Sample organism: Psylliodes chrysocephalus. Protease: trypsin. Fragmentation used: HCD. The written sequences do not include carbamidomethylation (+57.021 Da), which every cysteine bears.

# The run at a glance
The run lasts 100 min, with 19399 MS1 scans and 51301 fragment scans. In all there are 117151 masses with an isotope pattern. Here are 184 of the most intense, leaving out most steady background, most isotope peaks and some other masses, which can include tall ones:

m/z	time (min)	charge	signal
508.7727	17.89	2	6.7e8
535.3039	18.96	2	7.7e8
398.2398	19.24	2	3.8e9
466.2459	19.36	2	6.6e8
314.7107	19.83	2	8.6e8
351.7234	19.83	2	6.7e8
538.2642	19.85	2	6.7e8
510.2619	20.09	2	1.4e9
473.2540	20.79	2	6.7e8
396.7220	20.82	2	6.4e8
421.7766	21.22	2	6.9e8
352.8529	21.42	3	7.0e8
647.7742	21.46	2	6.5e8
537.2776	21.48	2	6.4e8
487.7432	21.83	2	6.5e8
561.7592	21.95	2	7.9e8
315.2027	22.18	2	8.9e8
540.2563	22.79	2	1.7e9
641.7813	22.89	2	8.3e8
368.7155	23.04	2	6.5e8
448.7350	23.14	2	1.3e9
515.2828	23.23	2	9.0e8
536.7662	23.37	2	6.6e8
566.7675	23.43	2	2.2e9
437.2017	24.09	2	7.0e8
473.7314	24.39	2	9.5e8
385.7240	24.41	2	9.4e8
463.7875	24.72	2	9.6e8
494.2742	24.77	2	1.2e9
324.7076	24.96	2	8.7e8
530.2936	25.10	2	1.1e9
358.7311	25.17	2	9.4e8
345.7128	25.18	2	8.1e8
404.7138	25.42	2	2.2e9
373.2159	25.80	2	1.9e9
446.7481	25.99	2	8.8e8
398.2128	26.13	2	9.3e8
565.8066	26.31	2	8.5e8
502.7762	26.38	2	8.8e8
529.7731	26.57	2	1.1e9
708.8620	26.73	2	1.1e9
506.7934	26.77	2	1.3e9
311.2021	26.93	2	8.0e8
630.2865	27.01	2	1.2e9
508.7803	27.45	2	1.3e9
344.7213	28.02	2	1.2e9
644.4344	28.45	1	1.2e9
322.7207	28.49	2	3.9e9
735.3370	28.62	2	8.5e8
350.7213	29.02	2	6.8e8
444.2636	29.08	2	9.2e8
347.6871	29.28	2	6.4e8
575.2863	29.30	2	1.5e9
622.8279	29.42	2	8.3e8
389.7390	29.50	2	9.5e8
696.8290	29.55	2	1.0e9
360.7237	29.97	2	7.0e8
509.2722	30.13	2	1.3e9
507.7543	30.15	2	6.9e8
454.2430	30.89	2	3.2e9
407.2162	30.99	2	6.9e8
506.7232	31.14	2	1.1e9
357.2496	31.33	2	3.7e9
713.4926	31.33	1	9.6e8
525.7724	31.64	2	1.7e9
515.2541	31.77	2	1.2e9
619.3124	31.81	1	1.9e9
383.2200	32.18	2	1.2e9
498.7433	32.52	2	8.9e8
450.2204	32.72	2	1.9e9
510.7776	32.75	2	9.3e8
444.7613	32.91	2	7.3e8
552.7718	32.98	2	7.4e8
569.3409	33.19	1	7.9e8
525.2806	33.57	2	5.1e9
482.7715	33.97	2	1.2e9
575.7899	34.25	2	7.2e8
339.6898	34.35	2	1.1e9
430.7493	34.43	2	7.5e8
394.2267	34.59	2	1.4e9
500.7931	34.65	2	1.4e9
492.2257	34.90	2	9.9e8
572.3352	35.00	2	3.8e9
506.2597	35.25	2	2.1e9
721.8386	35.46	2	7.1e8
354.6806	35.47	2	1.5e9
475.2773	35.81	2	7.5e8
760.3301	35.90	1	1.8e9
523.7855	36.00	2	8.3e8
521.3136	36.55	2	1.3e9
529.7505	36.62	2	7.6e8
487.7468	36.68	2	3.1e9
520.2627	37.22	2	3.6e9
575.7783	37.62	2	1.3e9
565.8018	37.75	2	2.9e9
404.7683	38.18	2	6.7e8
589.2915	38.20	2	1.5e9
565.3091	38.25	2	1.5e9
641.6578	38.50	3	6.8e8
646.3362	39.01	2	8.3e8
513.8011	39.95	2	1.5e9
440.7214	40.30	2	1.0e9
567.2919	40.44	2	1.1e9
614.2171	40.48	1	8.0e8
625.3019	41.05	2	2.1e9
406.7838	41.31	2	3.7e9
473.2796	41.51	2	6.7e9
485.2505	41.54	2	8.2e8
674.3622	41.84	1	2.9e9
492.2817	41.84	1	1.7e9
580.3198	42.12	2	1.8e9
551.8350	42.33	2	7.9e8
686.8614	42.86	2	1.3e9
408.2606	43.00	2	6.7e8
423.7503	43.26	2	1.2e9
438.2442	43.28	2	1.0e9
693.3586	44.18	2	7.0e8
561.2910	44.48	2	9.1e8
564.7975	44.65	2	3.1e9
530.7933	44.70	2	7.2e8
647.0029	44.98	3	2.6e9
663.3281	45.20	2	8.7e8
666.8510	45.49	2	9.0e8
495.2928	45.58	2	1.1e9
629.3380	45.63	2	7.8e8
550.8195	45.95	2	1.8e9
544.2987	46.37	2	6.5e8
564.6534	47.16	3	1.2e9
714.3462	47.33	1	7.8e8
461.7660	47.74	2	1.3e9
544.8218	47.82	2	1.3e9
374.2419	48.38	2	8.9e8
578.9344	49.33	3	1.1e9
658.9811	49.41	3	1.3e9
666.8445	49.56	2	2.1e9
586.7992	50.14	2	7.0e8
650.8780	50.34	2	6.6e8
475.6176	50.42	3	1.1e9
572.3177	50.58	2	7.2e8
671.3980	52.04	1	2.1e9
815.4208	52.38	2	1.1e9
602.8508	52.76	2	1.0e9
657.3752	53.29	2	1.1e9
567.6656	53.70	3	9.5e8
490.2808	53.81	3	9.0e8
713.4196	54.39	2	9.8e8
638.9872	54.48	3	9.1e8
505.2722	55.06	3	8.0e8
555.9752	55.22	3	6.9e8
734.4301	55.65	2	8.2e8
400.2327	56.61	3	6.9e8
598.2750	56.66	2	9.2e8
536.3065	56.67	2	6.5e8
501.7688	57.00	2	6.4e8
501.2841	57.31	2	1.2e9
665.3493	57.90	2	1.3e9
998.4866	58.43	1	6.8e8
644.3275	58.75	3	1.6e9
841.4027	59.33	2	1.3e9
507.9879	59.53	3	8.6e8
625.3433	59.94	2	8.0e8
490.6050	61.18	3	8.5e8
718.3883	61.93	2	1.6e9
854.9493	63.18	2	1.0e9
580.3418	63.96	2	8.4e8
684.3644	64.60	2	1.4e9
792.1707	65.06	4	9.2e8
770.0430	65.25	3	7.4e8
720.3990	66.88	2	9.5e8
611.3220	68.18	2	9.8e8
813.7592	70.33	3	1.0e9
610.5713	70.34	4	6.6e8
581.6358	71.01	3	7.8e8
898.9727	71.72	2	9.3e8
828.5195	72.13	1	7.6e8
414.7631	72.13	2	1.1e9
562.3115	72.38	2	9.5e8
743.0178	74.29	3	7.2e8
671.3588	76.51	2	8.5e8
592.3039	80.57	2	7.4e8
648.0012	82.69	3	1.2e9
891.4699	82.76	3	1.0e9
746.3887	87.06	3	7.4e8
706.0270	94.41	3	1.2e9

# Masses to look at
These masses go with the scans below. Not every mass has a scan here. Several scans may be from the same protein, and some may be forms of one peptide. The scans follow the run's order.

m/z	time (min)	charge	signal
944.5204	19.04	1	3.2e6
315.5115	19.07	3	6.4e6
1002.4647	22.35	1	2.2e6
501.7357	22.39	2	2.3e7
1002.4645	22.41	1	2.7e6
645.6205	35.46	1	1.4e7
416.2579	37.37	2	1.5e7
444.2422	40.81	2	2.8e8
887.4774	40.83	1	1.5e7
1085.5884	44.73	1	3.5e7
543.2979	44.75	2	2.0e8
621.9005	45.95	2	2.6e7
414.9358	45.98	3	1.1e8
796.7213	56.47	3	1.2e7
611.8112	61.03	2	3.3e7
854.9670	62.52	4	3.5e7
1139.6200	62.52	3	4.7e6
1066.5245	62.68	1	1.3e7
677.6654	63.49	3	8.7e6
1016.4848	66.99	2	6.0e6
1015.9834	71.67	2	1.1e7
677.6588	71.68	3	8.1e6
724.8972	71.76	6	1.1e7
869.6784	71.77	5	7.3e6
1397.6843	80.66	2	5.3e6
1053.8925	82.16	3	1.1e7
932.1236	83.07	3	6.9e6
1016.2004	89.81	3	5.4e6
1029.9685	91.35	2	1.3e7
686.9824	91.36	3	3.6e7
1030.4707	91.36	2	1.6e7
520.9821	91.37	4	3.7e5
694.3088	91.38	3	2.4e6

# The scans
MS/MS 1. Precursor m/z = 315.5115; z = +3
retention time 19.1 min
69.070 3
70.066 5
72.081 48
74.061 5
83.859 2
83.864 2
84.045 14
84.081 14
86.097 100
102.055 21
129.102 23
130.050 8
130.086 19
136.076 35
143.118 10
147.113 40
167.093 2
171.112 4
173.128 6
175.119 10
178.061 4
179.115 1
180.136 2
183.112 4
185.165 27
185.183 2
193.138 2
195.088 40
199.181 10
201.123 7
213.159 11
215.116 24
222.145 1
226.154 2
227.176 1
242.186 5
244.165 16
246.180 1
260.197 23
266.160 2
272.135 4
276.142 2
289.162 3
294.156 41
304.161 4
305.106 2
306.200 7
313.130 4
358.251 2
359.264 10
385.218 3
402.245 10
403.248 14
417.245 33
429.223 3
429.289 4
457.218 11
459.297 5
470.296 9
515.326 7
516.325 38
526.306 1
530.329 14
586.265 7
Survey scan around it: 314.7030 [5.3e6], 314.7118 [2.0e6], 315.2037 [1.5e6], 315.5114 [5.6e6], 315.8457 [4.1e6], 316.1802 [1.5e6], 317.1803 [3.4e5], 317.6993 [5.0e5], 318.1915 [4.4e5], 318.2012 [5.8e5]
Fragment assignments: 72.081: Imm-V, 74.061: y1(2+), 84.045: Imm-E-H2O, 84.081: Imm-K-NH3, 86.097: Imm-L/I, 102.055: Imm-E, 129.102: y1-H2O, 130.086: y1-NH3, 136.076: Imm-Y, 147.113: y1, 167.093: a2, 180.136: y3(2+), 185.165: int. VL-CO, 195.088: b2, 213.159: int. VL, 242.186: y2-H2O, 260.197: y2, 266.160: a3, 276.142: b3-H2O, 294.156: b3, 359.264: y3, 429.223: a4, 457.218: b4, 470.296: y4-H2O, 586.265: b5
Best candidate: GHVYEVLK (99%)
Source protein: Malic enzyme (PSYICH_LOCUS2304, A0A9P0CJJ4)

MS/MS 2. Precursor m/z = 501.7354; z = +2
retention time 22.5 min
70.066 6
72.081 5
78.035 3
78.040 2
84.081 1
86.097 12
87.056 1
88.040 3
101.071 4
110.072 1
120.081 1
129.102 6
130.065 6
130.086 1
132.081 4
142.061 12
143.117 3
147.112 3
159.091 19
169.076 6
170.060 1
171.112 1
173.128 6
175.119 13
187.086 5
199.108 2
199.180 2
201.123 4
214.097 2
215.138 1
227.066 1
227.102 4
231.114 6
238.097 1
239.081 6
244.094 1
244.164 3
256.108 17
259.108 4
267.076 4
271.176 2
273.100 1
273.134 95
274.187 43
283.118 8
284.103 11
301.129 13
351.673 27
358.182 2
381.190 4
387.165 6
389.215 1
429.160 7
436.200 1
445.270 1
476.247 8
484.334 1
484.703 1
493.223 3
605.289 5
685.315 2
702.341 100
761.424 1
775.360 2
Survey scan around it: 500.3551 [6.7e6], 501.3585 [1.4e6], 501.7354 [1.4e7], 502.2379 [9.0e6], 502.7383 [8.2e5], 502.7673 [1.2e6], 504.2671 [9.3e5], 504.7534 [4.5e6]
Fragment assignments: 70.066: Imm-P, 72.081: Imm-V, 87.056: a1, 88.040: Imm-D, 159.091: Imm-W, 175.119: y1, 199.108: int. PE-CO, 227.102: int. PE, 273.134: a2, 274.187: y2, 283.118: b2-H2O, 284.103: b2-NH3, 301.129: b2, 351.673: y6(2+), 389.215: y3, 429.160: int. PESD, 436.200: y7-NH3(2+), 476.247: y4, 493.223: p-NH3(2+), 605.289: y5, 685.315: y6-NH3, 702.341: y6
Best candidate: NWPESDVR (99%)
Source protein: Malic enzyme (PSYICH_LOCUS2304, A0A9P0CJJ4)

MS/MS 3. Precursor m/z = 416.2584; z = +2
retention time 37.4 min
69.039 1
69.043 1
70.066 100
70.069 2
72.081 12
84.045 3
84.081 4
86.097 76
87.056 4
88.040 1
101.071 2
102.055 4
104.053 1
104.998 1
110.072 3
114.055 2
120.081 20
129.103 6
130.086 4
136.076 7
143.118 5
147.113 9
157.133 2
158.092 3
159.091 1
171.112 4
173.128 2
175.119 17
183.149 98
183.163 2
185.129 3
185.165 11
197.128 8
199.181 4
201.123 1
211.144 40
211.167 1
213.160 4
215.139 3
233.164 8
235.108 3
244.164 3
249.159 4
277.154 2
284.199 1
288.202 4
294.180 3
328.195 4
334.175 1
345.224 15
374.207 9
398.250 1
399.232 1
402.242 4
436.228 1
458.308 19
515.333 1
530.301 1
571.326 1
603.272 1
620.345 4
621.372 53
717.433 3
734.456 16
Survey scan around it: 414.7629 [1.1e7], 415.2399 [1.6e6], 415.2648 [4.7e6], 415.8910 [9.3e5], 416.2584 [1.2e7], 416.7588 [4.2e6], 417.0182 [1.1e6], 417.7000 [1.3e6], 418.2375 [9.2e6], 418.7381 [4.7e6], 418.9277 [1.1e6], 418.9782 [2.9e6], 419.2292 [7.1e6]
Fragment assignments: 70.066: Imm-P, 86.097: Imm-L/I, 136.076: Imm-Y, 143.118: int. IG-CO, 158.092: y1-NH3, 171.112: int. IG, 175.119: y1, 183.149: a2, 211.144: b2, 249.159: int. LY-CO, 277.154: int. LY, 284.199: int. IGL, 288.202: y2, 328.195: y3-NH3, 334.175: int. YIG, 345.224: y3, 374.207: b3, 458.308: y4, 621.372: y5, 717.433: y6-NH3, 734.456: y6
Best candidate: PLYIGLR (99%)
Source protein: Malic enzyme (PSYICH_LOCUS2304, A0A9P0CJJ4)

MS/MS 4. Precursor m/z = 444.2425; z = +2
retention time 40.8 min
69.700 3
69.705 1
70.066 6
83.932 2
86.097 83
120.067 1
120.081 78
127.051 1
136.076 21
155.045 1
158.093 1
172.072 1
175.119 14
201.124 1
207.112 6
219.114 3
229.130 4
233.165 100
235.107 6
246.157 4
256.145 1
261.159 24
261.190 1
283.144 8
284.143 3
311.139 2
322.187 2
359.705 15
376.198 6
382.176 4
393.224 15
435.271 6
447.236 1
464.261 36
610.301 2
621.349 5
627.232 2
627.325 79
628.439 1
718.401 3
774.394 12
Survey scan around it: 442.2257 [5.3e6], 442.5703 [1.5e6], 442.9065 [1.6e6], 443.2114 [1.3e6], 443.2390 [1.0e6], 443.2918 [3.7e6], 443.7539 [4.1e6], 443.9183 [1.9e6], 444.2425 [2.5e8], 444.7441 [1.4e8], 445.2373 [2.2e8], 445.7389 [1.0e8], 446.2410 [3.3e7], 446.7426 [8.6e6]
Fragment assignments: 86.097: Imm-L/I, 120.081: Imm-F, 136.076: Imm-Y, 158.093: y1-NH3, 175.119: y1, 207.112: int. YA-CO, 219.114: int. AF, 229.130: y2-NH3, 233.165: a2, 235.107: int. YA, 246.157: y2, 261.159: b2, 283.144: int. FY-CO, 311.139: int. FY, 376.198: y3-NH3, 382.176: int. FYA, 393.224: y3, 447.236: y4-NH3, 464.261: y4, 610.301: y5-NH3, 627.325: y5, 774.394: y6
Best candidate: LFYAFAR (99%)
Source protein: Malic enzyme (PSYICH_LOCUS2304, A0A9P0CJJ4)

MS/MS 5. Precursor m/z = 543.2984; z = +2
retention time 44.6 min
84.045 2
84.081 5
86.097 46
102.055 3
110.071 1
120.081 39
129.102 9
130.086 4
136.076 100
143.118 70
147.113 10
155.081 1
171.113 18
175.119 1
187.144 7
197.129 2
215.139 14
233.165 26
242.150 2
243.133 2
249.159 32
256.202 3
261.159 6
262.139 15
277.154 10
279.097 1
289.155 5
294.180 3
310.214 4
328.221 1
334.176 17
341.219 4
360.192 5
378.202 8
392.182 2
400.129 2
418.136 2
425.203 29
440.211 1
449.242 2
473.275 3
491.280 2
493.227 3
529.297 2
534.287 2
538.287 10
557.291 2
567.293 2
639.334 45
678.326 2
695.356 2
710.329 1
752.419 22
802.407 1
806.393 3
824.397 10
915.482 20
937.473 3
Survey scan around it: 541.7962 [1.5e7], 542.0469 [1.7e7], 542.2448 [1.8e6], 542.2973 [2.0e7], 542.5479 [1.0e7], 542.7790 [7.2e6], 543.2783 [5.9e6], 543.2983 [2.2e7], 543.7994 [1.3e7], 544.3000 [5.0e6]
Fragment assignments: 84.081: Imm-K-NH3, 86.097: Imm-L/I, 129.102: y1-H2O, 130.086: y1-NH3, 136.076: Imm-Y, 143.118: a2, 147.113: y1, 171.113: b2, 187.144: int. IT-CO, 197.129: int. IT-H2O, 215.139: int. IT, 249.159: int. LY-CO, 262.139: y2, 277.154: int. LY, 279.097: int. YD, 310.214: int. ITI-H2O, 328.221: int. ITI, 334.176: b3, 360.192: int. YIT-H2O, 378.202: int. YIT, 392.182: int. IYD, 425.203: y3, 449.242: y7-H2O(2+), 493.227: int. TIYD, 534.287: p-H2O(2+), 538.287: y4, 639.334: y5, 752.419: y6, 915.482: y7
Best candidate: GLYITIYDK (99%)
Source protein: Malic enzyme (PSYICH_LOCUS2304, A0A9P0CJJ4)

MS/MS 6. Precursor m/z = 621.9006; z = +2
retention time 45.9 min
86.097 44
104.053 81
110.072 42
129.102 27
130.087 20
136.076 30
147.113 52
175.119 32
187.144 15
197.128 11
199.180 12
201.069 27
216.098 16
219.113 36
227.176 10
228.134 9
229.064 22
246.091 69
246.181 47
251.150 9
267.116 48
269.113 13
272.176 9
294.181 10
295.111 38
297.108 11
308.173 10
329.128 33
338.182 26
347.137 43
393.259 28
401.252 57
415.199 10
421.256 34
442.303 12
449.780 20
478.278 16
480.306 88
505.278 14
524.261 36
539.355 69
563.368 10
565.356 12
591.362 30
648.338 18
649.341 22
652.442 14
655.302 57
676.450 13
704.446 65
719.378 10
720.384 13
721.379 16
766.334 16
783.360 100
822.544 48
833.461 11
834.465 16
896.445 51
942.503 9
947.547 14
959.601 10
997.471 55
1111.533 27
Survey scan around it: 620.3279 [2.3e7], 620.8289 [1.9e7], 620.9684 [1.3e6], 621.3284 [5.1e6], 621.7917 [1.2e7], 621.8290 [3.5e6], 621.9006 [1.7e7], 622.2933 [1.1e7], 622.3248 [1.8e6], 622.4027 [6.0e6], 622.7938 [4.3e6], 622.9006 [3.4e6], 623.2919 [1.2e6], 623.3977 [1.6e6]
Fragment assignments: 86.097: Imm-L/I, 110.072: Imm-H, 129.102: y1-H2O, 130.087: y1-NH3, 147.113: y1, 246.181: y2, 294.181: int. PPV, 308.173: int. GIH, 393.259: a4, 401.252: b8(2+), 421.256: b4, 442.303: y4, 449.780: b9(2+), 478.278: b5, 480.306: y9(2+), 539.355: y5, 563.368: a6, 565.356: y11(2+), 591.362: b6, 652.442: y6, 676.450: a7, 704.446: b7, 822.544: y8, 959.601: y9
Best candidate: LGIHGLLPPVVK (99%)
Source protein: Malic enzyme (PSYICH_LOCUS2304, A0A9P0CJJ4)
Apparently also in the isolation window: MNTLQMWYR, charge 2, m/z 621.79; its peaks: 175.119: y1, 246.091: b2, 338.182: y2, 347.137: b3, 524.261: y3, 655.302: y4, 783.360: y5, 896.445: y6, 1111.533: y8

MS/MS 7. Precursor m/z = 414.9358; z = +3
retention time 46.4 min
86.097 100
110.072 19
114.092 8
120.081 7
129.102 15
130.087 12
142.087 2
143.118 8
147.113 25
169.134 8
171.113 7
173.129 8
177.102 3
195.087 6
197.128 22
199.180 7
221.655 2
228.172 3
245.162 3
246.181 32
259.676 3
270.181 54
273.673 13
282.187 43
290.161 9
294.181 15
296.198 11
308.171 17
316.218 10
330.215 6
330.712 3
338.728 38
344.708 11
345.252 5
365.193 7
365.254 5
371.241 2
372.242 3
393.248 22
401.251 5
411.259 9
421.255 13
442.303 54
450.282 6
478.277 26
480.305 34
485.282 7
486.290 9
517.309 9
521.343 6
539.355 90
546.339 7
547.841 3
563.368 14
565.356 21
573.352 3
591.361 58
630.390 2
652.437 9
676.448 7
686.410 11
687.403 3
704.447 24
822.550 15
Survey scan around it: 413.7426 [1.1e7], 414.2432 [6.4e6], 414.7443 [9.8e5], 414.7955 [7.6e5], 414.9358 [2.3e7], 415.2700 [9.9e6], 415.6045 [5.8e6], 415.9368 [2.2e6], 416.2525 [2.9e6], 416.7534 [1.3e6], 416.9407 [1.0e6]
The same neutral mass as scan 6, in a different charge state and at about the same time. Shared peaks include scan 6's y1, y2, y4, y5, y6, y8, y9(2+) and y11(2+).
Fragment assignments: 86.097: Imm-L/I, 110.072: Imm-H, 129.102: y1-H2O, 130.087: y1-NH3, 143.118: a2, 147.113: y1, 169.134: int. PV-CO, 171.113: b2, 173.129: y3(2+), 195.087: int. HG, 197.128: int. PV, 221.655: y4(2+), 228.172: y2-H2O, 246.181: y2, 270.181: y5(2+), 294.181: int. PPV, 296.198: int. PVV, 308.171: int. GIH, 345.252: y3, 365.193: int. GIHG, 393.248: int. PPVV, 401.251: b8(2+), 421.255: b4, 442.303: y4, 450.282: a5, 478.277: b5, 480.305: y9(2+), 539.355: y5, 563.368: a6, 565.356: y11(2+), 573.352: b6-H2O, 591.361: b6, 652.437: y6, 676.448: a7, 704.447: b7, 822.550: y8
Best candidate: LGIHGLLPPVVK (99%)
Source protein: Malic enzyme (PSYICH_LOCUS2304, A0A9P0CJJ4)

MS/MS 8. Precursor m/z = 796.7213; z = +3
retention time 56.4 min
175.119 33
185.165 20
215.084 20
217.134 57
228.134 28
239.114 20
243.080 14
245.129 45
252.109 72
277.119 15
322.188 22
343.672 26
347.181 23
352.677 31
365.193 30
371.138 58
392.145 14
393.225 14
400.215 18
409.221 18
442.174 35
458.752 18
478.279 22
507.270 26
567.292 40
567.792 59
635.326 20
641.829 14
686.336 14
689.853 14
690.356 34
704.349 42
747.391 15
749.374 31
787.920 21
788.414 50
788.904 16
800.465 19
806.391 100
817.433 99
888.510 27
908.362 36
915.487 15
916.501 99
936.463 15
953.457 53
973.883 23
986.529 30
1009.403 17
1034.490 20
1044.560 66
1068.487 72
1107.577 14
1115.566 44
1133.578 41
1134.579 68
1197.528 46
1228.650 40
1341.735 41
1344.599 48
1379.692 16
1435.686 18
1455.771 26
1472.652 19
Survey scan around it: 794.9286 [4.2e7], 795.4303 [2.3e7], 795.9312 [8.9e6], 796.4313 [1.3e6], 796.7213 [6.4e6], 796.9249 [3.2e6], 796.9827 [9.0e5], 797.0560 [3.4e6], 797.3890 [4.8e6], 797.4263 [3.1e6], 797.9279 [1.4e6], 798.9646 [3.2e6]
Fragment assignments: 175.119: y1, 228.134: int. VQ, 277.119: int. FE, 322.188: y2, 343.672: b6-H2O(2+), 352.677: b6(2+), 392.145: int. FED, 393.225: y3, 400.215: b7-H2O(2+), 409.221: b7(2+), 458.752: b8(2+), 507.270: y4, 635.326: y5, 686.336: b6-H2O, 704.349: b6, 749.374: y6, 806.391: y7, 817.433: b7, 888.510: a8, 916.501: b8, 953.457: y8, 1034.490: y18-NH3(2+), 1044.560: b9, 1068.487: y9, 1197.528: y10, 1344.599: y11, 1435.686: b12, 1472.652: y12
Best candidate: RFGQNTLVQFEDFGNQNAFR (99%)
Source protein: Malic enzyme (PSYICH_LOCUS2304, A0A9P0CJJ4)

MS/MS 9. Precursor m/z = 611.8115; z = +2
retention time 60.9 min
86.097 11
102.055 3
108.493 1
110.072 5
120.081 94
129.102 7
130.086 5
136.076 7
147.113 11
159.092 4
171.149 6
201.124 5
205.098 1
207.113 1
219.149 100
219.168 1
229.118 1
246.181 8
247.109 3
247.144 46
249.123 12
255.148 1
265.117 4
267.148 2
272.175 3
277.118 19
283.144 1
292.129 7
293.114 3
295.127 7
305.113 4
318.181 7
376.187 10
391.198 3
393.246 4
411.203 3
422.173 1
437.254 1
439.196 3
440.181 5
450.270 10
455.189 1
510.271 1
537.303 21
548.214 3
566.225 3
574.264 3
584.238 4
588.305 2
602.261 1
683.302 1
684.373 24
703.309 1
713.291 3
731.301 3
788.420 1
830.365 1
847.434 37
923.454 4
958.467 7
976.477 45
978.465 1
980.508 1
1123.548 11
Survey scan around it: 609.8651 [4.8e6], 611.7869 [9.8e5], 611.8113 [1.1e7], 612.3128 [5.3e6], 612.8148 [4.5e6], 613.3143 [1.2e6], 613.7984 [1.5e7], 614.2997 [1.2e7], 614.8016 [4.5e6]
Fragment assignments: 102.055: Imm-E, 120.081: Imm-F, 129.102: y1-H2O, 130.086: y1-NH3, 136.076: Imm-Y, 147.113: y1, 205.098: int. GF, 219.149: a2, 246.181: y2, 247.144: b2, 249.123: int. FE-CO, 265.117: int. EY-CO, 277.118: int. FE, 292.129: int. FSG, 293.114: int. EY, 376.187: b3, 391.198: int. SGFV, 393.246: y3, 422.173: int. FEY-H2O, 439.196: int. FSGF, 440.181: int. FEY, 450.270: y4, 455.189: int. YFSG, 537.303: y5, 684.373: y6, 830.365: b7, 847.434: y7, 958.467: y8-H2O, 976.477: y8, 1123.548: y9
Best candidate: VFEYFSGFVK (99%)
Source protein: Malic enzyme (PSYICH_LOCUS2304, A0A9P0CJJ4)

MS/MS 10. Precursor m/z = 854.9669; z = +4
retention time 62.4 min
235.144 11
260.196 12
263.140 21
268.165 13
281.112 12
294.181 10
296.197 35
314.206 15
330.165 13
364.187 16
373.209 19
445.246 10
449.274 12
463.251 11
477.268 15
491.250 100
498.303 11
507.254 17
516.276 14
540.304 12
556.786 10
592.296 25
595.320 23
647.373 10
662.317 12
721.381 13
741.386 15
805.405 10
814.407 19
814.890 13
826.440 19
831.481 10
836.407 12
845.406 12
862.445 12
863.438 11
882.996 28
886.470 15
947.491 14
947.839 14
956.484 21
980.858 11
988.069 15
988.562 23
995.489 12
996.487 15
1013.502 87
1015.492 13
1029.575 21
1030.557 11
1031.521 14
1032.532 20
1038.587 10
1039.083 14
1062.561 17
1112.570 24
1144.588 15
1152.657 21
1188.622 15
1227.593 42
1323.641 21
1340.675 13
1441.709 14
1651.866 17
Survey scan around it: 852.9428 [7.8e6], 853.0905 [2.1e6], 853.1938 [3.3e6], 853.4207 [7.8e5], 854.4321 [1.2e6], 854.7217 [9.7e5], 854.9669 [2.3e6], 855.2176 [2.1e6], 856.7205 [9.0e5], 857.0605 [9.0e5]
Fragment assignments: 235.144: int. YV-CO, 260.196: y2, 263.140: int. YV, 296.197: b3-H2O, 314.206: b3, 330.165: int. TID, 364.187: int. SLY, 449.274: a4, 463.251: int. SLYV, 477.268: b4, 498.303: y4, 507.254: y9(2+), 540.304: int. PITID, 556.786: y10(2+), 647.373: b6, 721.381: y13(2+), 741.386: y6, 826.440: b15(2+), 831.481: b8, 862.445: y23(3+), 882.996: b16(2+), 947.491: y26(3+), 956.484: y8, 988.069: b18(2+), 988.562: b18(2+) 13C, 995.489: y9-H2O, 996.487: y9-NH3, 1013.502: y9, 1029.575: b19-H2O(2+), 1038.587: b19(2+), 1039.083: b19(2+) 13C, 1112.570: y10, 1152.657: b21(2+), 1227.593: y11, 1323.641: y12-NH3, 1340.675: y12, 1441.709: y13, 1651.866: b15
Best candidate: LSLYVALAGIKPHQCLPITIDVGTNNETHLK picked at isotope +1 (99%)
Source protein: Malic enzyme (PSYICH_LOCUS2304, A0A9P0CJJ4)

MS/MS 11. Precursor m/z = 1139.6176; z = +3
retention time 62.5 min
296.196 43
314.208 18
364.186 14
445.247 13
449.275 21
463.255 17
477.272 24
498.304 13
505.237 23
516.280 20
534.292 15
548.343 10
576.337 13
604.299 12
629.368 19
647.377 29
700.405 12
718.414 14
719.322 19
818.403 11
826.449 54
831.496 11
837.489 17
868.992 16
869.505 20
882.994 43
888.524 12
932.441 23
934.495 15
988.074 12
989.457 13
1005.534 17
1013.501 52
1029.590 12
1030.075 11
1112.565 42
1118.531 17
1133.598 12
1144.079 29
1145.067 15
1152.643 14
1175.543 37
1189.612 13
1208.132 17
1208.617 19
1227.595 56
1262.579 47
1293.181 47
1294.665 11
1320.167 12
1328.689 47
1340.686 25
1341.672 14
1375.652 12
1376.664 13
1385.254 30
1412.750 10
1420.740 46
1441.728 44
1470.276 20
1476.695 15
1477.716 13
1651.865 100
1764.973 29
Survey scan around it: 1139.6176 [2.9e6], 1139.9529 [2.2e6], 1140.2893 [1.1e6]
Fragment assignments: 296.196: b3-H2O, 314.208: b3, 364.186: int. SLY, 449.275: a4, 463.255: int. SLYV, 477.272: b4, 498.304: y4, 548.343: a5, 576.337: b5, 629.368: b6-H2O, 647.377: b6, 826.449: b15(2+), 831.496: b8, 882.994: b16(2+), 888.524: b9, 988.074: b18(2+), 1013.501: y9, 1029.590: b19-H2O(2+), 1030.075: b19-NH3(2+), 1112.565: y10, 1133.598: p-NH3(3+), 1144.079: y20(2+), 1152.643: b21(2+), 1208.132: y21(2+), 1227.595: y11, 1293.181: y23(2+), 1320.167: y24-NH3(2+), 1328.689: y24(2+), 1340.686: y12, 1385.254: y25(2+), 1420.740: y26(2+), 1441.728: y13, 1470.276: y27(2+), 1651.865: y15, 1764.973: b16
Best candidate: LSLYVALAGIKPHQCLPITIDVGTNNETHLK picked at isotope +1 (99%)
Source protein: Malic enzyme (PSYICH_LOCUS2304, A0A9P0CJJ4)

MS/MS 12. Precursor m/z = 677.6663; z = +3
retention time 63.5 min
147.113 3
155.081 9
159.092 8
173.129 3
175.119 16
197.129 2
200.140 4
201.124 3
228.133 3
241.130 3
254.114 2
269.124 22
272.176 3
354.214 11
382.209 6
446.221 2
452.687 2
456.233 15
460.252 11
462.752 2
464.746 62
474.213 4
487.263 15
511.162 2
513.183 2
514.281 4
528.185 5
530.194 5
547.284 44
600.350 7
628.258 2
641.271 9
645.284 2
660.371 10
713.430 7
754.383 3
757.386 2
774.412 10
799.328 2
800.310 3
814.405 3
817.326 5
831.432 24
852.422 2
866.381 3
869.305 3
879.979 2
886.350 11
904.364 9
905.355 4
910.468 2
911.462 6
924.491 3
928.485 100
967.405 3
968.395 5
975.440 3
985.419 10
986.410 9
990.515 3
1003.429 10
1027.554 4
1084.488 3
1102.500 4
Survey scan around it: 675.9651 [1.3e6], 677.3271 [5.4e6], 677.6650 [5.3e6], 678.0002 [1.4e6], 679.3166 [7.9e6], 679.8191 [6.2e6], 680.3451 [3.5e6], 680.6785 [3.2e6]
Fragment assignments: 155.081: int. PG, 159.092: Imm-W, 173.129: int. IS-CO, 175.119: y1, 197.129: int. VP, 200.140: int. NI-CO, 201.124: int. IS, 228.133: int. NI, 269.124: int. PGN, 382.209: int. PGNI, 446.221: a4, 456.233: y9-NH3(2+), 460.252: y4, 464.746: y9(2+), 474.213: b4, 514.281: y10(2+), 547.284: y5, 628.258: b6-NH3, 645.284: b6, 660.371: y6, 757.386: y7-NH3, 774.412: y7, 800.310: b8-NH3, 814.405: y8-NH3, 817.326: b8, 831.432: y8, 886.350: b9-H2O, 904.364: b9, 910.468: y9-H2O, 911.462: y9-NH3, 928.485: y9, 975.440: a10, 985.419: b10-H2O, 986.410: b10-NH3, 1003.429: b10, 1027.554: y10, 1084.488: b11-H2O, 1102.500: b11
Best candidate: VGMWGNGDSVVPGNISGLDR picked at isotope +1 (99%)
Source protein: Malic enzyme (PSYICH_LOCUS2304, A0A9P0CJJ4)

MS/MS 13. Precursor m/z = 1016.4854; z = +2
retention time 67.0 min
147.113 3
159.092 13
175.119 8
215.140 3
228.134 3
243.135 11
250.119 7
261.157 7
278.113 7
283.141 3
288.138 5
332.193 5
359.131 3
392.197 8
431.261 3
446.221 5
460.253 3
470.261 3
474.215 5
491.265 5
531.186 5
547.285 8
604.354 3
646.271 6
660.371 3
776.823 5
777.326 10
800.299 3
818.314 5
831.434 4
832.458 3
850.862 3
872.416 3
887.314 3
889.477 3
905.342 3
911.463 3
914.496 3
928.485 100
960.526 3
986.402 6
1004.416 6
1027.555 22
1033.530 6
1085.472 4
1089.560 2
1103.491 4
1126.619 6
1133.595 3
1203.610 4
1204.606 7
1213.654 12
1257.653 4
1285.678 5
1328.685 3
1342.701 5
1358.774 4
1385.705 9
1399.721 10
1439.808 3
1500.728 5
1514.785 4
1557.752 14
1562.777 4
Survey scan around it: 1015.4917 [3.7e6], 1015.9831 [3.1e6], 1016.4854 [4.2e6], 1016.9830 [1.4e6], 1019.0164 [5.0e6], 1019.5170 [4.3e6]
Fragment assignments: 159.092: Imm-W, 175.119: y1, 228.134: int. NI, 288.138: b3, 446.221: a4, 460.253: y4, 474.215: b4, 547.285: y5, 646.271: b6, 660.371: y6, 800.299: b8-H2O, 818.314: b8, 831.434: y8, 872.416: y17(2+), 905.342: b9, 911.463: y9-NH3, 928.485: y9, 986.402: b10-H2O, 1004.416: b10, 1027.555: y10, 1085.472: b11-H2O, 1103.491: b11, 1126.619: y11, 1213.654: y12, 1328.685: y13, 1385.705: y14, 1500.728: y15, 1557.752: y16
Best candidate: VGMWGN[Deamidated]GDSVVPGNISGLDR picked at isotope +1 (90%)
Source protein: Malic enzyme (PSYICH_LOCUS2304, A0A9P0CJJ4)

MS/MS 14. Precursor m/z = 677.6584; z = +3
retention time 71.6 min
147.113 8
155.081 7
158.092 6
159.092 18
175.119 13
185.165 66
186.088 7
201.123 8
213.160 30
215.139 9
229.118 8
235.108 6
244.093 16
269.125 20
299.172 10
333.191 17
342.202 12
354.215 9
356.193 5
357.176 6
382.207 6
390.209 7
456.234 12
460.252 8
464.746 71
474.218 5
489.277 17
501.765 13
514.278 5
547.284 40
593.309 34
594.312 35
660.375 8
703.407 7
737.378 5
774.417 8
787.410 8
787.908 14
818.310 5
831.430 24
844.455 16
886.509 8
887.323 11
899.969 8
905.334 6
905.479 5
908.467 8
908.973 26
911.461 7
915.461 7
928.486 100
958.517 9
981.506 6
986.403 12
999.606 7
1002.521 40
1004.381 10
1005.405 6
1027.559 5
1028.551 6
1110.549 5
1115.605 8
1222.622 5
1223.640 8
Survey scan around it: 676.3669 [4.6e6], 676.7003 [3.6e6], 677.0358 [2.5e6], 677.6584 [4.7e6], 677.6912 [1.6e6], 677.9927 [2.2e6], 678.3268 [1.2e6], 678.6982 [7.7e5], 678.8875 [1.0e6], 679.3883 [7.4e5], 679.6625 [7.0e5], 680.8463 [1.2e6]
Fragment assignments: 158.092: y1-NH3, 159.092: Imm-W, 175.119: y1, 269.125: int. PGN, 382.207: int. PGNI, 456.234: y9-NH3(2+), 460.252: y4, 464.746: y9(2+), 474.218: b4, 514.278: y10(2+), 547.284: y5, 660.375: y6, 774.417: y7, 818.310: b8, 831.430: y8, 887.323: b9-H2O, 905.334: b9, 911.461: y9-NH3, 928.486: y9, 986.403: b10-H2O, 1027.559: y10
Best candidate: VGMWGN[Deamidated]GDSVVPGNISGLDR (90%)
Source protein: Malic enzyme (PSYICH_LOCUS2304, A0A9P0CJJ4)

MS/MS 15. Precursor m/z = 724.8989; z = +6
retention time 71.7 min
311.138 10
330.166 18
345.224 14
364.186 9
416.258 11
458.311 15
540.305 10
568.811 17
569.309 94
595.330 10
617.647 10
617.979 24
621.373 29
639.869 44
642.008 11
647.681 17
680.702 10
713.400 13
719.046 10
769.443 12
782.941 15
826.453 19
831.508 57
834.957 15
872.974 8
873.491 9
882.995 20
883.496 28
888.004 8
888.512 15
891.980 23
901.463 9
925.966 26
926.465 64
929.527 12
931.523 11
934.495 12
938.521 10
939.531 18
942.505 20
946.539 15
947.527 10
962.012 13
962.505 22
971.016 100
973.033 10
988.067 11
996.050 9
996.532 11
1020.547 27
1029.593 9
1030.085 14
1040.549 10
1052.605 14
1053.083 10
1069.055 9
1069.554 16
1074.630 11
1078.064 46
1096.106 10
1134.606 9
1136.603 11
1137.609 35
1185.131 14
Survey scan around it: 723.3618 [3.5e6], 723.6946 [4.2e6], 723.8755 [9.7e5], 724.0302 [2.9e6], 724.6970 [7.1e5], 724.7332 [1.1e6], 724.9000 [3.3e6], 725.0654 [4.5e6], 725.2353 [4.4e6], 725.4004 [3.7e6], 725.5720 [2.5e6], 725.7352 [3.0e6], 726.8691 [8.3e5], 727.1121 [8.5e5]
Fragment assignments: 330.166: int. TID, 345.224: y3, 364.186: int. SLY, 416.258: y7(2+), 458.311: y4, 540.305: int. PITID, 621.373: y5, 647.681: y17(3+), 680.702: y18(3+), 719.046: y19(3+), 826.453: b15(2+), 831.508: b8, 834.957: y14(2+), 882.995: b16(2+), 883.496: b16(2+) 13C, 888.512: b9, 891.980: y15(2+), 931.523: b17(2+), 942.505: y16(2+), 946.539: y8, 962.012: y17-H2O(2+), 962.505: y17-NH3(2+), 971.016: y17(2+), 988.067: b18(2+), 1020.547: y18(2+), 1029.593: b19-H2O(2+), 1030.085: b19-NH3(2+), 1069.055: y19-H2O(2+), 1069.554: y19-NH3(2+), 1074.630: y9, 1078.064: y19(2+), 1134.606: y20(2+), 1185.131: y21(2+)
Best candidate: LSLYVALAGIKPHQCLPITIDVGTNNETHLKDPLYIGLR picked at isotope +1 (99%)
Source protein: Malic enzyme (PSYICH_LOCUS2304, A0A9P0CJJ4)

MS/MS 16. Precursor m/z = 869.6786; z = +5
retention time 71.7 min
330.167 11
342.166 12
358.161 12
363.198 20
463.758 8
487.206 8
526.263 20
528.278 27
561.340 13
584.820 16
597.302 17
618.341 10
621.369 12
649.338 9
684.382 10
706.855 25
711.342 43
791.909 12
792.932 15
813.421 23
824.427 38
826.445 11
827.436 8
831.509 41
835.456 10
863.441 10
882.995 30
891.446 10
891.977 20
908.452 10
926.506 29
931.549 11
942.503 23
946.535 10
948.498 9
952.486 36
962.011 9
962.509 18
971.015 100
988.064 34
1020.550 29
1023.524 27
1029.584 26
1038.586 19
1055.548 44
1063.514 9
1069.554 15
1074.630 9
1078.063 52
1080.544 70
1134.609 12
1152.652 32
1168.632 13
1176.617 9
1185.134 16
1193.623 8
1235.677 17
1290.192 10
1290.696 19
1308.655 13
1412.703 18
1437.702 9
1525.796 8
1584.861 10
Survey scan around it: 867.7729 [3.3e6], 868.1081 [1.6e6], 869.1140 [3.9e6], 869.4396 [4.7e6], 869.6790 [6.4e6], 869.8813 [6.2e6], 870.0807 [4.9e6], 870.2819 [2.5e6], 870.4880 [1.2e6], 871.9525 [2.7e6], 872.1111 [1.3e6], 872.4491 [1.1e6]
Fragment assignments: 330.167: int. TID, 621.369: y5, 826.445: b15(2+), 831.509: b8, 882.995: b16(2+), 891.977: y15(2+), 942.503: y16(2+), 946.535: y8, 962.011: y17-H2O(2+), 962.509: y17-NH3(2+), 971.015: y17(2+), 988.064: b18(2+), 1020.550: y18(2+), 1029.584: b19-H2O(2+), 1038.586: b19(2+), 1069.554: y19-NH3(2+), 1074.630: y9, 1078.063: y19(2+), 1134.609: y20(2+), 1152.652: b21(2+), 1176.617: y21-NH3(2+), 1185.134: y21(2+), 1290.192: y23(2+), 1290.696: y23(2+) 13C
Best candidate: LSLYVALAGIKPHQCLPITIDVGTNNETHLKDPLYIGLR picked at isotope +1 (90%)
Source protein: Malic enzyme (PSYICH_LOCUS2304, A0A9P0CJJ4)

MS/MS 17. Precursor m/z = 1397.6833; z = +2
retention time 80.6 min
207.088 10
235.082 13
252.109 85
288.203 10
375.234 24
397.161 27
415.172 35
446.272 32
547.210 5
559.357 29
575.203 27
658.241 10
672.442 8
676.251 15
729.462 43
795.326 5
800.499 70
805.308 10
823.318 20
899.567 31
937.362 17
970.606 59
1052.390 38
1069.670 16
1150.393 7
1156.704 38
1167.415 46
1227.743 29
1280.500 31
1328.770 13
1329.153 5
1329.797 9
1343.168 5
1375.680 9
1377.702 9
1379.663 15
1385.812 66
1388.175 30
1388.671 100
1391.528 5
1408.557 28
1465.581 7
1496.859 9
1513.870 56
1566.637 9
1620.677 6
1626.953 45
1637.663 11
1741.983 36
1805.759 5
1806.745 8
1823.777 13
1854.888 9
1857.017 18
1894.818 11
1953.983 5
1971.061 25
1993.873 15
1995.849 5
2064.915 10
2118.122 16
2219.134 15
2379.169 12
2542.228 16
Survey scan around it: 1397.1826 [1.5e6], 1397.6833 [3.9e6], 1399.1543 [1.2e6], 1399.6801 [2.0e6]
Fragment assignments: 235.082: b2-NH3, 252.109: b2, 288.203: y2, 375.234: y3, 397.161: b3-H2O, 415.172: b3, 446.272: y4, 547.210: a4, 559.357: y5, 575.203: b4, 658.241: b5-H2O, 672.442: y6, 676.251: b5, 729.462: y7, 795.326: a6, 800.499: y8, 805.308: b6-H2O, 823.318: b6, 899.567: y9, 937.362: b7, 970.606: y10, 1052.390: b8, 1069.670: y11, 1150.393: b9-NH3, 1156.704: y12, 1167.415: b9, 1227.743: y13, 1280.500: b10, 1385.812: y15, 1388.175: p-H2O(2+), 1388.671: p-NH3(2+), 1391.528: b11-NH3, 1408.557: b11, 1465.581: b12, 1513.870: y16, 1566.637: b13, 1626.953: y17, 1637.663: b14, 1741.983: y18, 1805.759: b16-H2O, 1806.745: b16-NH3, 1823.777: b16, 1857.017: y19, 1894.818: b17, 1971.061: y20, 1993.873: b18, 2064.915: b19, 2118.122: y21
Best candidate: HNYCTFNDDIQGTASVAVAGLLASLR picked at isotope +1 (99%)
Source protein: Malic enzyme (PSYICH_LOCUS2304, A0A9P0CJJ4)

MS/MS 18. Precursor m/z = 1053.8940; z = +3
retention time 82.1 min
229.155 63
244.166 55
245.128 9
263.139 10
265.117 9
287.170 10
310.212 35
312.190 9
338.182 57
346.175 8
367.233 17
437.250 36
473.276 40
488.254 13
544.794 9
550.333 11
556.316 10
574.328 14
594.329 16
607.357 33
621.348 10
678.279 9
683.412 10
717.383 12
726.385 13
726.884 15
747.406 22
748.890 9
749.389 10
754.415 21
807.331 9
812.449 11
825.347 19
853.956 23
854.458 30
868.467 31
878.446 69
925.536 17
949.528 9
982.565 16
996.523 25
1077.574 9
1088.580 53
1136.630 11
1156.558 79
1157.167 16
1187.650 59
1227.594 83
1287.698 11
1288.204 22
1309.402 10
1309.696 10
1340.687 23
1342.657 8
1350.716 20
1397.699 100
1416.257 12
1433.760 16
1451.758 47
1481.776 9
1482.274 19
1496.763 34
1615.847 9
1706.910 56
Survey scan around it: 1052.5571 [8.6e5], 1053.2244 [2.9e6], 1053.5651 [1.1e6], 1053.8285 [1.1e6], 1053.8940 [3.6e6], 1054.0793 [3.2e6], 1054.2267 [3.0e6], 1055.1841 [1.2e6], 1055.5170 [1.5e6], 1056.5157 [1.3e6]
Fragment assignments: 263.139: int. YV, 265.117: int. YT, 310.212: int. PIV, 312.190: int. TPI, 338.182: y2, 367.233: int. PIVG, 437.250: y3, 473.276: int. PIVY, 488.254: b8(2+), 544.794: b9(2+), 550.333: y4, 574.328: int. PIVYT, 594.329: b10(2+), 607.357: y5, 717.383: b12-H2O(2+), 726.385: b12(2+), 726.884: b12(2+) 13C, 747.406: b6, 748.890: y13(2+), 749.389: y13(2+) 13C, 853.956: y15(2+), 854.458: y15(2+) 13C, 868.467: y7, 878.446: b7, 996.523: y8, 1088.580: b9, 1156.558: y9, 1187.650: b10, 1227.594: y10, 1340.687: y11, 1350.716: b11, 1397.699: y12, 1433.760: y25(2+), 1451.758: b12, 1496.763: y13, 1706.910: y15
Best candidate: KYVQDIMPIVYTPIVGLACQNFGLVYR picked at isotope +2 (99%)
Source protein: Malic enzyme (PSYICH_LOCUS2304, A0A9P0CJJ4)

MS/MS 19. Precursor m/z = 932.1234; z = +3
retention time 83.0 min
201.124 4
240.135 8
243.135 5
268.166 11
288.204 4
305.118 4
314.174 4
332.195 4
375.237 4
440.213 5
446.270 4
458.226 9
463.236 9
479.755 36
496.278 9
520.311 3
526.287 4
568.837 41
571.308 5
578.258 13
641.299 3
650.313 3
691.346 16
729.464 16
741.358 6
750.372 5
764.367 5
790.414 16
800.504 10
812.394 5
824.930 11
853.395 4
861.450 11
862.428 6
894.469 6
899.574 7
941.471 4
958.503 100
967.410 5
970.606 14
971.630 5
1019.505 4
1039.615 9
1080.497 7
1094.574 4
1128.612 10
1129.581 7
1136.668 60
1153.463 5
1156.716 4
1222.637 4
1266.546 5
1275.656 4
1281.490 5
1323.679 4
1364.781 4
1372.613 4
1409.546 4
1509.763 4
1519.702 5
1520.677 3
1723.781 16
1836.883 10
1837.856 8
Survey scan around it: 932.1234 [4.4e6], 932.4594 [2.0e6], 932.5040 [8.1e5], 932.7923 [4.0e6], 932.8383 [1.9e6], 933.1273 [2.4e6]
Fragment assignments: 288.204: y2, 375.237: y3, 446.270: y4, 729.464: y7, 800.504: y8, 899.574: y9, 970.606: y10, 1156.716: y12, 1281.490: b10, 1409.546: b11
Best candidate: HN[Deamidated]YCTFNDDIQGTASVAVAGLLASLR (50%); alternatively HNYCTFN[Deamidated]DDIQGTASVAVAGLLASLR (35%)
Same sequence; the site is what is uncertain.
Source protein: Malic enzyme (PSYICH_LOCUS2304, A0A9P0CJJ4)

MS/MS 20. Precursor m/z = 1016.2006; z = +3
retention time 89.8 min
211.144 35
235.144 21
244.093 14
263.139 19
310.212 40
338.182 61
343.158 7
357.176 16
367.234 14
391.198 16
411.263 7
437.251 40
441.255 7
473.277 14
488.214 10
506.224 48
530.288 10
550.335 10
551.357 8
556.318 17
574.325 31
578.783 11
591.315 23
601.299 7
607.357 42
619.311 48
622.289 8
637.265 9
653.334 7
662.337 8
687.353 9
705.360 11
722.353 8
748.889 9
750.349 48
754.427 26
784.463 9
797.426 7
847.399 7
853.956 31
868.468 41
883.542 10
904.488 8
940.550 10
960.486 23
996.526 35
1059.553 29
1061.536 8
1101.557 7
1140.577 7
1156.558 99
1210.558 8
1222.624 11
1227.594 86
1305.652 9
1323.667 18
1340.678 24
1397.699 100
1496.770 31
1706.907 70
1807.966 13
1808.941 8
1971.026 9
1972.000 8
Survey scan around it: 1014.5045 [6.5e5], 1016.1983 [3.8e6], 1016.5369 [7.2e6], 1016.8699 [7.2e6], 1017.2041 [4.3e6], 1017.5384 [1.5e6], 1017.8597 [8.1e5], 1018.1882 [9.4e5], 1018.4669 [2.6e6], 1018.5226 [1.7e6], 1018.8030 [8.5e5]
Fragment assignments: 211.144: int. PI, 235.144: a2, 244.093: int. QD, 263.139: b2, 310.212: int. PIV, 338.182: y2, 357.176: int. QDI, 391.198: b3, 437.251: y3, 441.255: int. MPIV, 473.277: int. PIVY, 488.214: b4-H2O, 506.224: b4, 550.335: y4, 574.325: int. PIVYT, 578.783: y9(2+), 591.315: a5, 601.299: b5-H2O, 607.357: y5, 619.311: b5, 722.353: a6, 748.889: y13(2+), 750.349: b6, 754.427: y6, 847.399: b7, 868.468: y7, 960.486: b8, 996.526: y8, 1059.553: b9, 1156.558: y9, 1210.558: y10-NH3, 1222.624: b10, 1227.594: y10, 1305.652: b11-H2O, 1323.667: b11, 1340.678: y11, 1397.699: y12, 1496.770: y13
Best candidate: YVQDIMPIVYTP[Oxidation]IVGLACQNFGLVYR picked at isotope +1 (90%)
Source protein: Malic enzyme (PSYICH_LOCUS2304, A0A9P0CJJ4)

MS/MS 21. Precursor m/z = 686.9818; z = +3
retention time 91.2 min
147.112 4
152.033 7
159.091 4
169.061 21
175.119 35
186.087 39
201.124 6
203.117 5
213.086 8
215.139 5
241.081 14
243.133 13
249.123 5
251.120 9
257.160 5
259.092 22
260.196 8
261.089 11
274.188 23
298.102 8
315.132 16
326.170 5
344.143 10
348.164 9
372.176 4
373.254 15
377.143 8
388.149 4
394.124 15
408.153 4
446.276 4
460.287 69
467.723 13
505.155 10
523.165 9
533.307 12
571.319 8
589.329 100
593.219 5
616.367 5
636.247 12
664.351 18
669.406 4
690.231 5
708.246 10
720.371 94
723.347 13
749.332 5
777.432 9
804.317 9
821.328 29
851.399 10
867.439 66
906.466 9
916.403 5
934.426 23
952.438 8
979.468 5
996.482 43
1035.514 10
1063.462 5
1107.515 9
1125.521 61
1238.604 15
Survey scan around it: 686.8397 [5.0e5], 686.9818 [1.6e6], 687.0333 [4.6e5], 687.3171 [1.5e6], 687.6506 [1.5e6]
Fragment assignments: 169.061: b2-NH3, 175.119: y1, 186.087: b2, 215.139: int. IE-CO, 241.081: int. EE-H2O, 243.133: int. IE, 257.160: y2-NH3, 259.092: int. EE, 261.089: int. ME, 274.188: y2, 298.102: b3-NH3, 315.132: b3, 344.143: int. DDL, 372.176: int. IEE, 373.254: y3, 394.124: int. YDD, 460.287: y4, 523.165: int. EYDD, 571.319: y5-H2O, 589.329: y5, 593.219: b5, 690.231: b6-H2O, 708.246: b6, 720.371: y6, 821.328: b7, 867.439: y7, 916.403: b8-H2O, 934.426: b8, 979.468: y8-NH3, 996.482: y8, 1063.462: b9, 1107.515: y9-H2O, 1125.521: y9, 1238.604: y10
Best candidate: GQEYDDLIEEFMESVVR (99%)
Source protein: Malic enzyme (PSYICH_LOCUS2304, A0A9P0CJJ4)

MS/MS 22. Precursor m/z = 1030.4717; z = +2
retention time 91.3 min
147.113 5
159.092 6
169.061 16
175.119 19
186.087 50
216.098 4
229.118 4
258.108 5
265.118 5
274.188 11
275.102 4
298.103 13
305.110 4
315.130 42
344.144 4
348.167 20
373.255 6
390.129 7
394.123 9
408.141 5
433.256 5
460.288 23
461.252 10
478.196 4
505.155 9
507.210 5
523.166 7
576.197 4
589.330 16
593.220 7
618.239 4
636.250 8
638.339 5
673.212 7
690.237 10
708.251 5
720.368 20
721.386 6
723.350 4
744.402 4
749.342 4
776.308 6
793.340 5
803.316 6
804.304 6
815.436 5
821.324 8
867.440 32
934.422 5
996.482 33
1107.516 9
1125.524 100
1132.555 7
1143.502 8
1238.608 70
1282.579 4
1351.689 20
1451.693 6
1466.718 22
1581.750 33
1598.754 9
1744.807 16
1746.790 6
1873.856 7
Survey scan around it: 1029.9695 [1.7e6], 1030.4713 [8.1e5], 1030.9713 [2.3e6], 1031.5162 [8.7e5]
Fragment assignments: 169.061: b2-NH3, 175.119: y1, 186.087: b2, 229.118: int. DL, 258.108: int. QE, 274.188: y2, 298.103: b3-NH3, 315.130: b3, 344.144: int. DDL, 373.255: y3, 390.129: int. EYD-H2O, 394.123: int. YDD, 408.141: int. EYD, 460.288: y4, 478.196: b4, 507.210: int. YDDL, 523.166: int. EYDD, 576.197: b5-NH3, 589.330: y5, 593.220: b5, 690.237: b6-H2O, 708.251: b6, 720.368: y6, 793.340: a7, 803.316: b7-H2O, 804.304: b7-NH3, 821.324: b7, 867.440: y7, 934.422: b8, 996.482: y8, 1107.516: y9-H2O, 1125.524: y9, 1238.608: y10, 1351.689: y11, 1466.718: y12, 1581.750: y13, 1744.807: y14, 1873.856: y15
Best candidate: GQEYDDLIEEFMESVVR picked at isotope +1 (99%)
Source protein: Malic enzyme (PSYICH_LOCUS2304, A0A9P0CJJ4)

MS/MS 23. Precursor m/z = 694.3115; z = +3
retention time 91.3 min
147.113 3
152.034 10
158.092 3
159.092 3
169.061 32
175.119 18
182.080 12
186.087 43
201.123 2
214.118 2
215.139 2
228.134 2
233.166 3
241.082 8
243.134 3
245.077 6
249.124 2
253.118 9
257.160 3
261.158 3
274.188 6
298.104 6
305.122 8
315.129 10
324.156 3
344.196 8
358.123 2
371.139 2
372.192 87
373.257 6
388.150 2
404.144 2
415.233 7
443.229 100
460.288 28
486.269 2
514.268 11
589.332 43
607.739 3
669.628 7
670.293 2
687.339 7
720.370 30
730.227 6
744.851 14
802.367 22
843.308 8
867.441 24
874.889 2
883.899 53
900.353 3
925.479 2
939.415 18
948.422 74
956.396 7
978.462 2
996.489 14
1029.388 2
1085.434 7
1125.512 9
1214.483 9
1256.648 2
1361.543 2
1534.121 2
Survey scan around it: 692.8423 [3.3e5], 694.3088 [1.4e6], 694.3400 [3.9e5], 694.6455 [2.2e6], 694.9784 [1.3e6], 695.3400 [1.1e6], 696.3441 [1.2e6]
Compared with scan 21, the neutral mass is about 21.99 Da heavier. Recurring here: scan 21's y2, y3, y4, y5, y6, y7, y8 and y9. Moved by the same mass: scan 21's b6 to 730.227, b7 to 843.308, b8 to 956.396, b9 to 1085.434.
Fragment assignments: 158.092: a2, 169.061: b2-NH3, 175.119: y1, 186.087: b2, 215.139: int. IE-CO, 243.134: int. IE, 257.160: y2-NH3, 274.188: y2, 298.104: b3-NH3, 315.129: b3, 373.257: y3, 460.288: y4, 589.332: y5, 720.370: y6, 730.227: b6, 744.851: y12(2+), 802.367: y13(2+), 843.308: b7, 867.441: y7, 874.889: y14-H2O(2+), 883.899: y14(2+), 939.415: y15-H2O(2+), 948.422: y15(2+), 956.396: b8, 978.462: y8-H2O, 996.489: y8, 1085.434: b9, 1125.512: y9, 1214.483: b10, 1361.543: b11
Best candidate: GQEYDDLIEEFMESVVR plus a sodium ion in place of a proton (+21.982 Da), site not determined (90%)
Source protein: Malic enzyme (PSYICH_LOCUS2304, A0A9P0CJJ4)

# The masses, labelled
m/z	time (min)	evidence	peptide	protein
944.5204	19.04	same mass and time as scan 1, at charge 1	GHVYEVLK	Malic enzyme (A0A9P0CJJ4)
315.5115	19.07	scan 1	GHVYEVLK	Malic enzyme (A0A9P0CJJ4)
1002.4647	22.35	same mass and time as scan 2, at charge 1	NWPESDVR	Malic enzyme (A0A9P0CJJ4)
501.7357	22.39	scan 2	NWPESDVR	Malic enzyme (A0A9P0CJJ4)
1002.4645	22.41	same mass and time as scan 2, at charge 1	NWPESDVR	Malic enzyme (A0A9P0CJJ4)
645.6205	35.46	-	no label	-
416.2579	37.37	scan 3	PLYIGLR	Malic enzyme (A0A9P0CJJ4)
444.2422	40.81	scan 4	LFYAFAR	Malic enzyme (A0A9P0CJJ4)
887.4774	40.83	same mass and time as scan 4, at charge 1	LFYAFAR	Malic enzyme (A0A9P0CJJ4)
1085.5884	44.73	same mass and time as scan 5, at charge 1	GLYITIYDK	Malic enzyme (A0A9P0CJJ4)
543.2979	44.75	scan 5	GLYITIYDK	Malic enzyme (A0A9P0CJJ4)
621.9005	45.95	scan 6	LGIHGLLPPVVK	Malic enzyme (A0A9P0CJJ4)
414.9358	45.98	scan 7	LGIHGLLPPVVK	Malic enzyme (A0A9P0CJJ4)
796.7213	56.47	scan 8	RFGQNTLVQFEDFGNQNAFR	Malic enzyme (A0A9P0CJJ4)
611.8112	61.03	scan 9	VFEYFSGFVK	Malic enzyme (A0A9P0CJJ4)
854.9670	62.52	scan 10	LSLYVALAGIKPHQCLPITIDVGTNNETHLK picked at isotope +1	Malic enzyme (A0A9P0CJJ4)
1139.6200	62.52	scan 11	LSLYVALAGIKPHQCLPITIDVGTNNETHLK picked at isotope +1	Malic enzyme (A0A9P0CJJ4)
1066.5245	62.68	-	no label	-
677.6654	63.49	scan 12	VGMWGNGDSVVPGNISGLDR picked at isotope +1	Malic enzyme (A0A9P0CJJ4)
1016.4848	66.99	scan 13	VGMWGN[Deamidated]GDSVVPGNISGLDR picked at isotope +1	Malic enzyme (A0A9P0CJJ4)
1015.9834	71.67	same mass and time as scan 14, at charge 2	VGMWGN[Deamidated]GDSVVPGNISGLDR	Malic enzyme (A0A9P0CJJ4)
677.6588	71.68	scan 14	VGMWGN[Deamidated]GDSVVPGNISGLDR	Malic enzyme (A0A9P0CJJ4)
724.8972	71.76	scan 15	LSLYVALAGIKPHQCLPITIDVGTNNETHLKDPLYIGLR picked at isotope +1	Malic enzyme (A0A9P0CJJ4)
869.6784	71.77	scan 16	LSLYVALAGIKPHQCLPITIDVGTNNETHLKDPLYIGLR picked at isotope +1	Malic enzyme (A0A9P0CJJ4)
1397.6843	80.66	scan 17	HNYCTFNDDIQGTASVAVAGLLASLR picked at isotope +1	Malic enzyme (A0A9P0CJJ4)
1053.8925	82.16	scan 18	KYVQDIMPIVYTPIVGLACQNFGLVYR picked at isotope +2	Malic enzyme (A0A9P0CJJ4)
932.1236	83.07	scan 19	HN[Deamidated]YCTFNDDIQGTASVAVAGLLASLR (site uncertain)	Malic enzyme (A0A9P0CJJ4)
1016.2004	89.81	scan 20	YVQDIMPIVYTP[Oxidation]IVGLACQNFGLVYR picked at isotope +1	Malic enzyme (A0A9P0CJJ4)
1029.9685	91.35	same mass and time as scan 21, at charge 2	GQEYDDLIEEFMESVVR	Malic enzyme (A0A9P0CJJ4)
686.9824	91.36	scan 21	GQEYDDLIEEFMESVVR	Malic enzyme (A0A9P0CJJ4)
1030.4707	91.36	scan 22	GQEYDDLIEEFMESVVR picked at isotope +1	Malic enzyme (A0A9P0CJJ4)
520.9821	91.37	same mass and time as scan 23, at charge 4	GQEYDDLIEEFMESVVR plus a sodium ion in place of a proton (+21.982 Da), site not determined	Malic enzyme (A0A9P0CJJ4)
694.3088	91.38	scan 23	GQEYDDLIEEFMESVVR plus a sodium ion in place of a proton (+21.982 Da), site not determined	Malic enzyme (A0A9P0CJJ4)

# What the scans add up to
- Scans 1, 2, 3, 4, 5, 6, 7, 8, 9, 10, 11, 12, 13, 14, 15, 16, 17, 18, 19, 20, 21, 22 and 23: 15 peptides of Malic enzyme (PSYICH_LOCUS2304, A0A9P0CJJ4). These scans cover residues 34-43, 69-88, 108-119, 155-188, 192-216, 244-282, 288-324 and 331-356 of its 633 residues.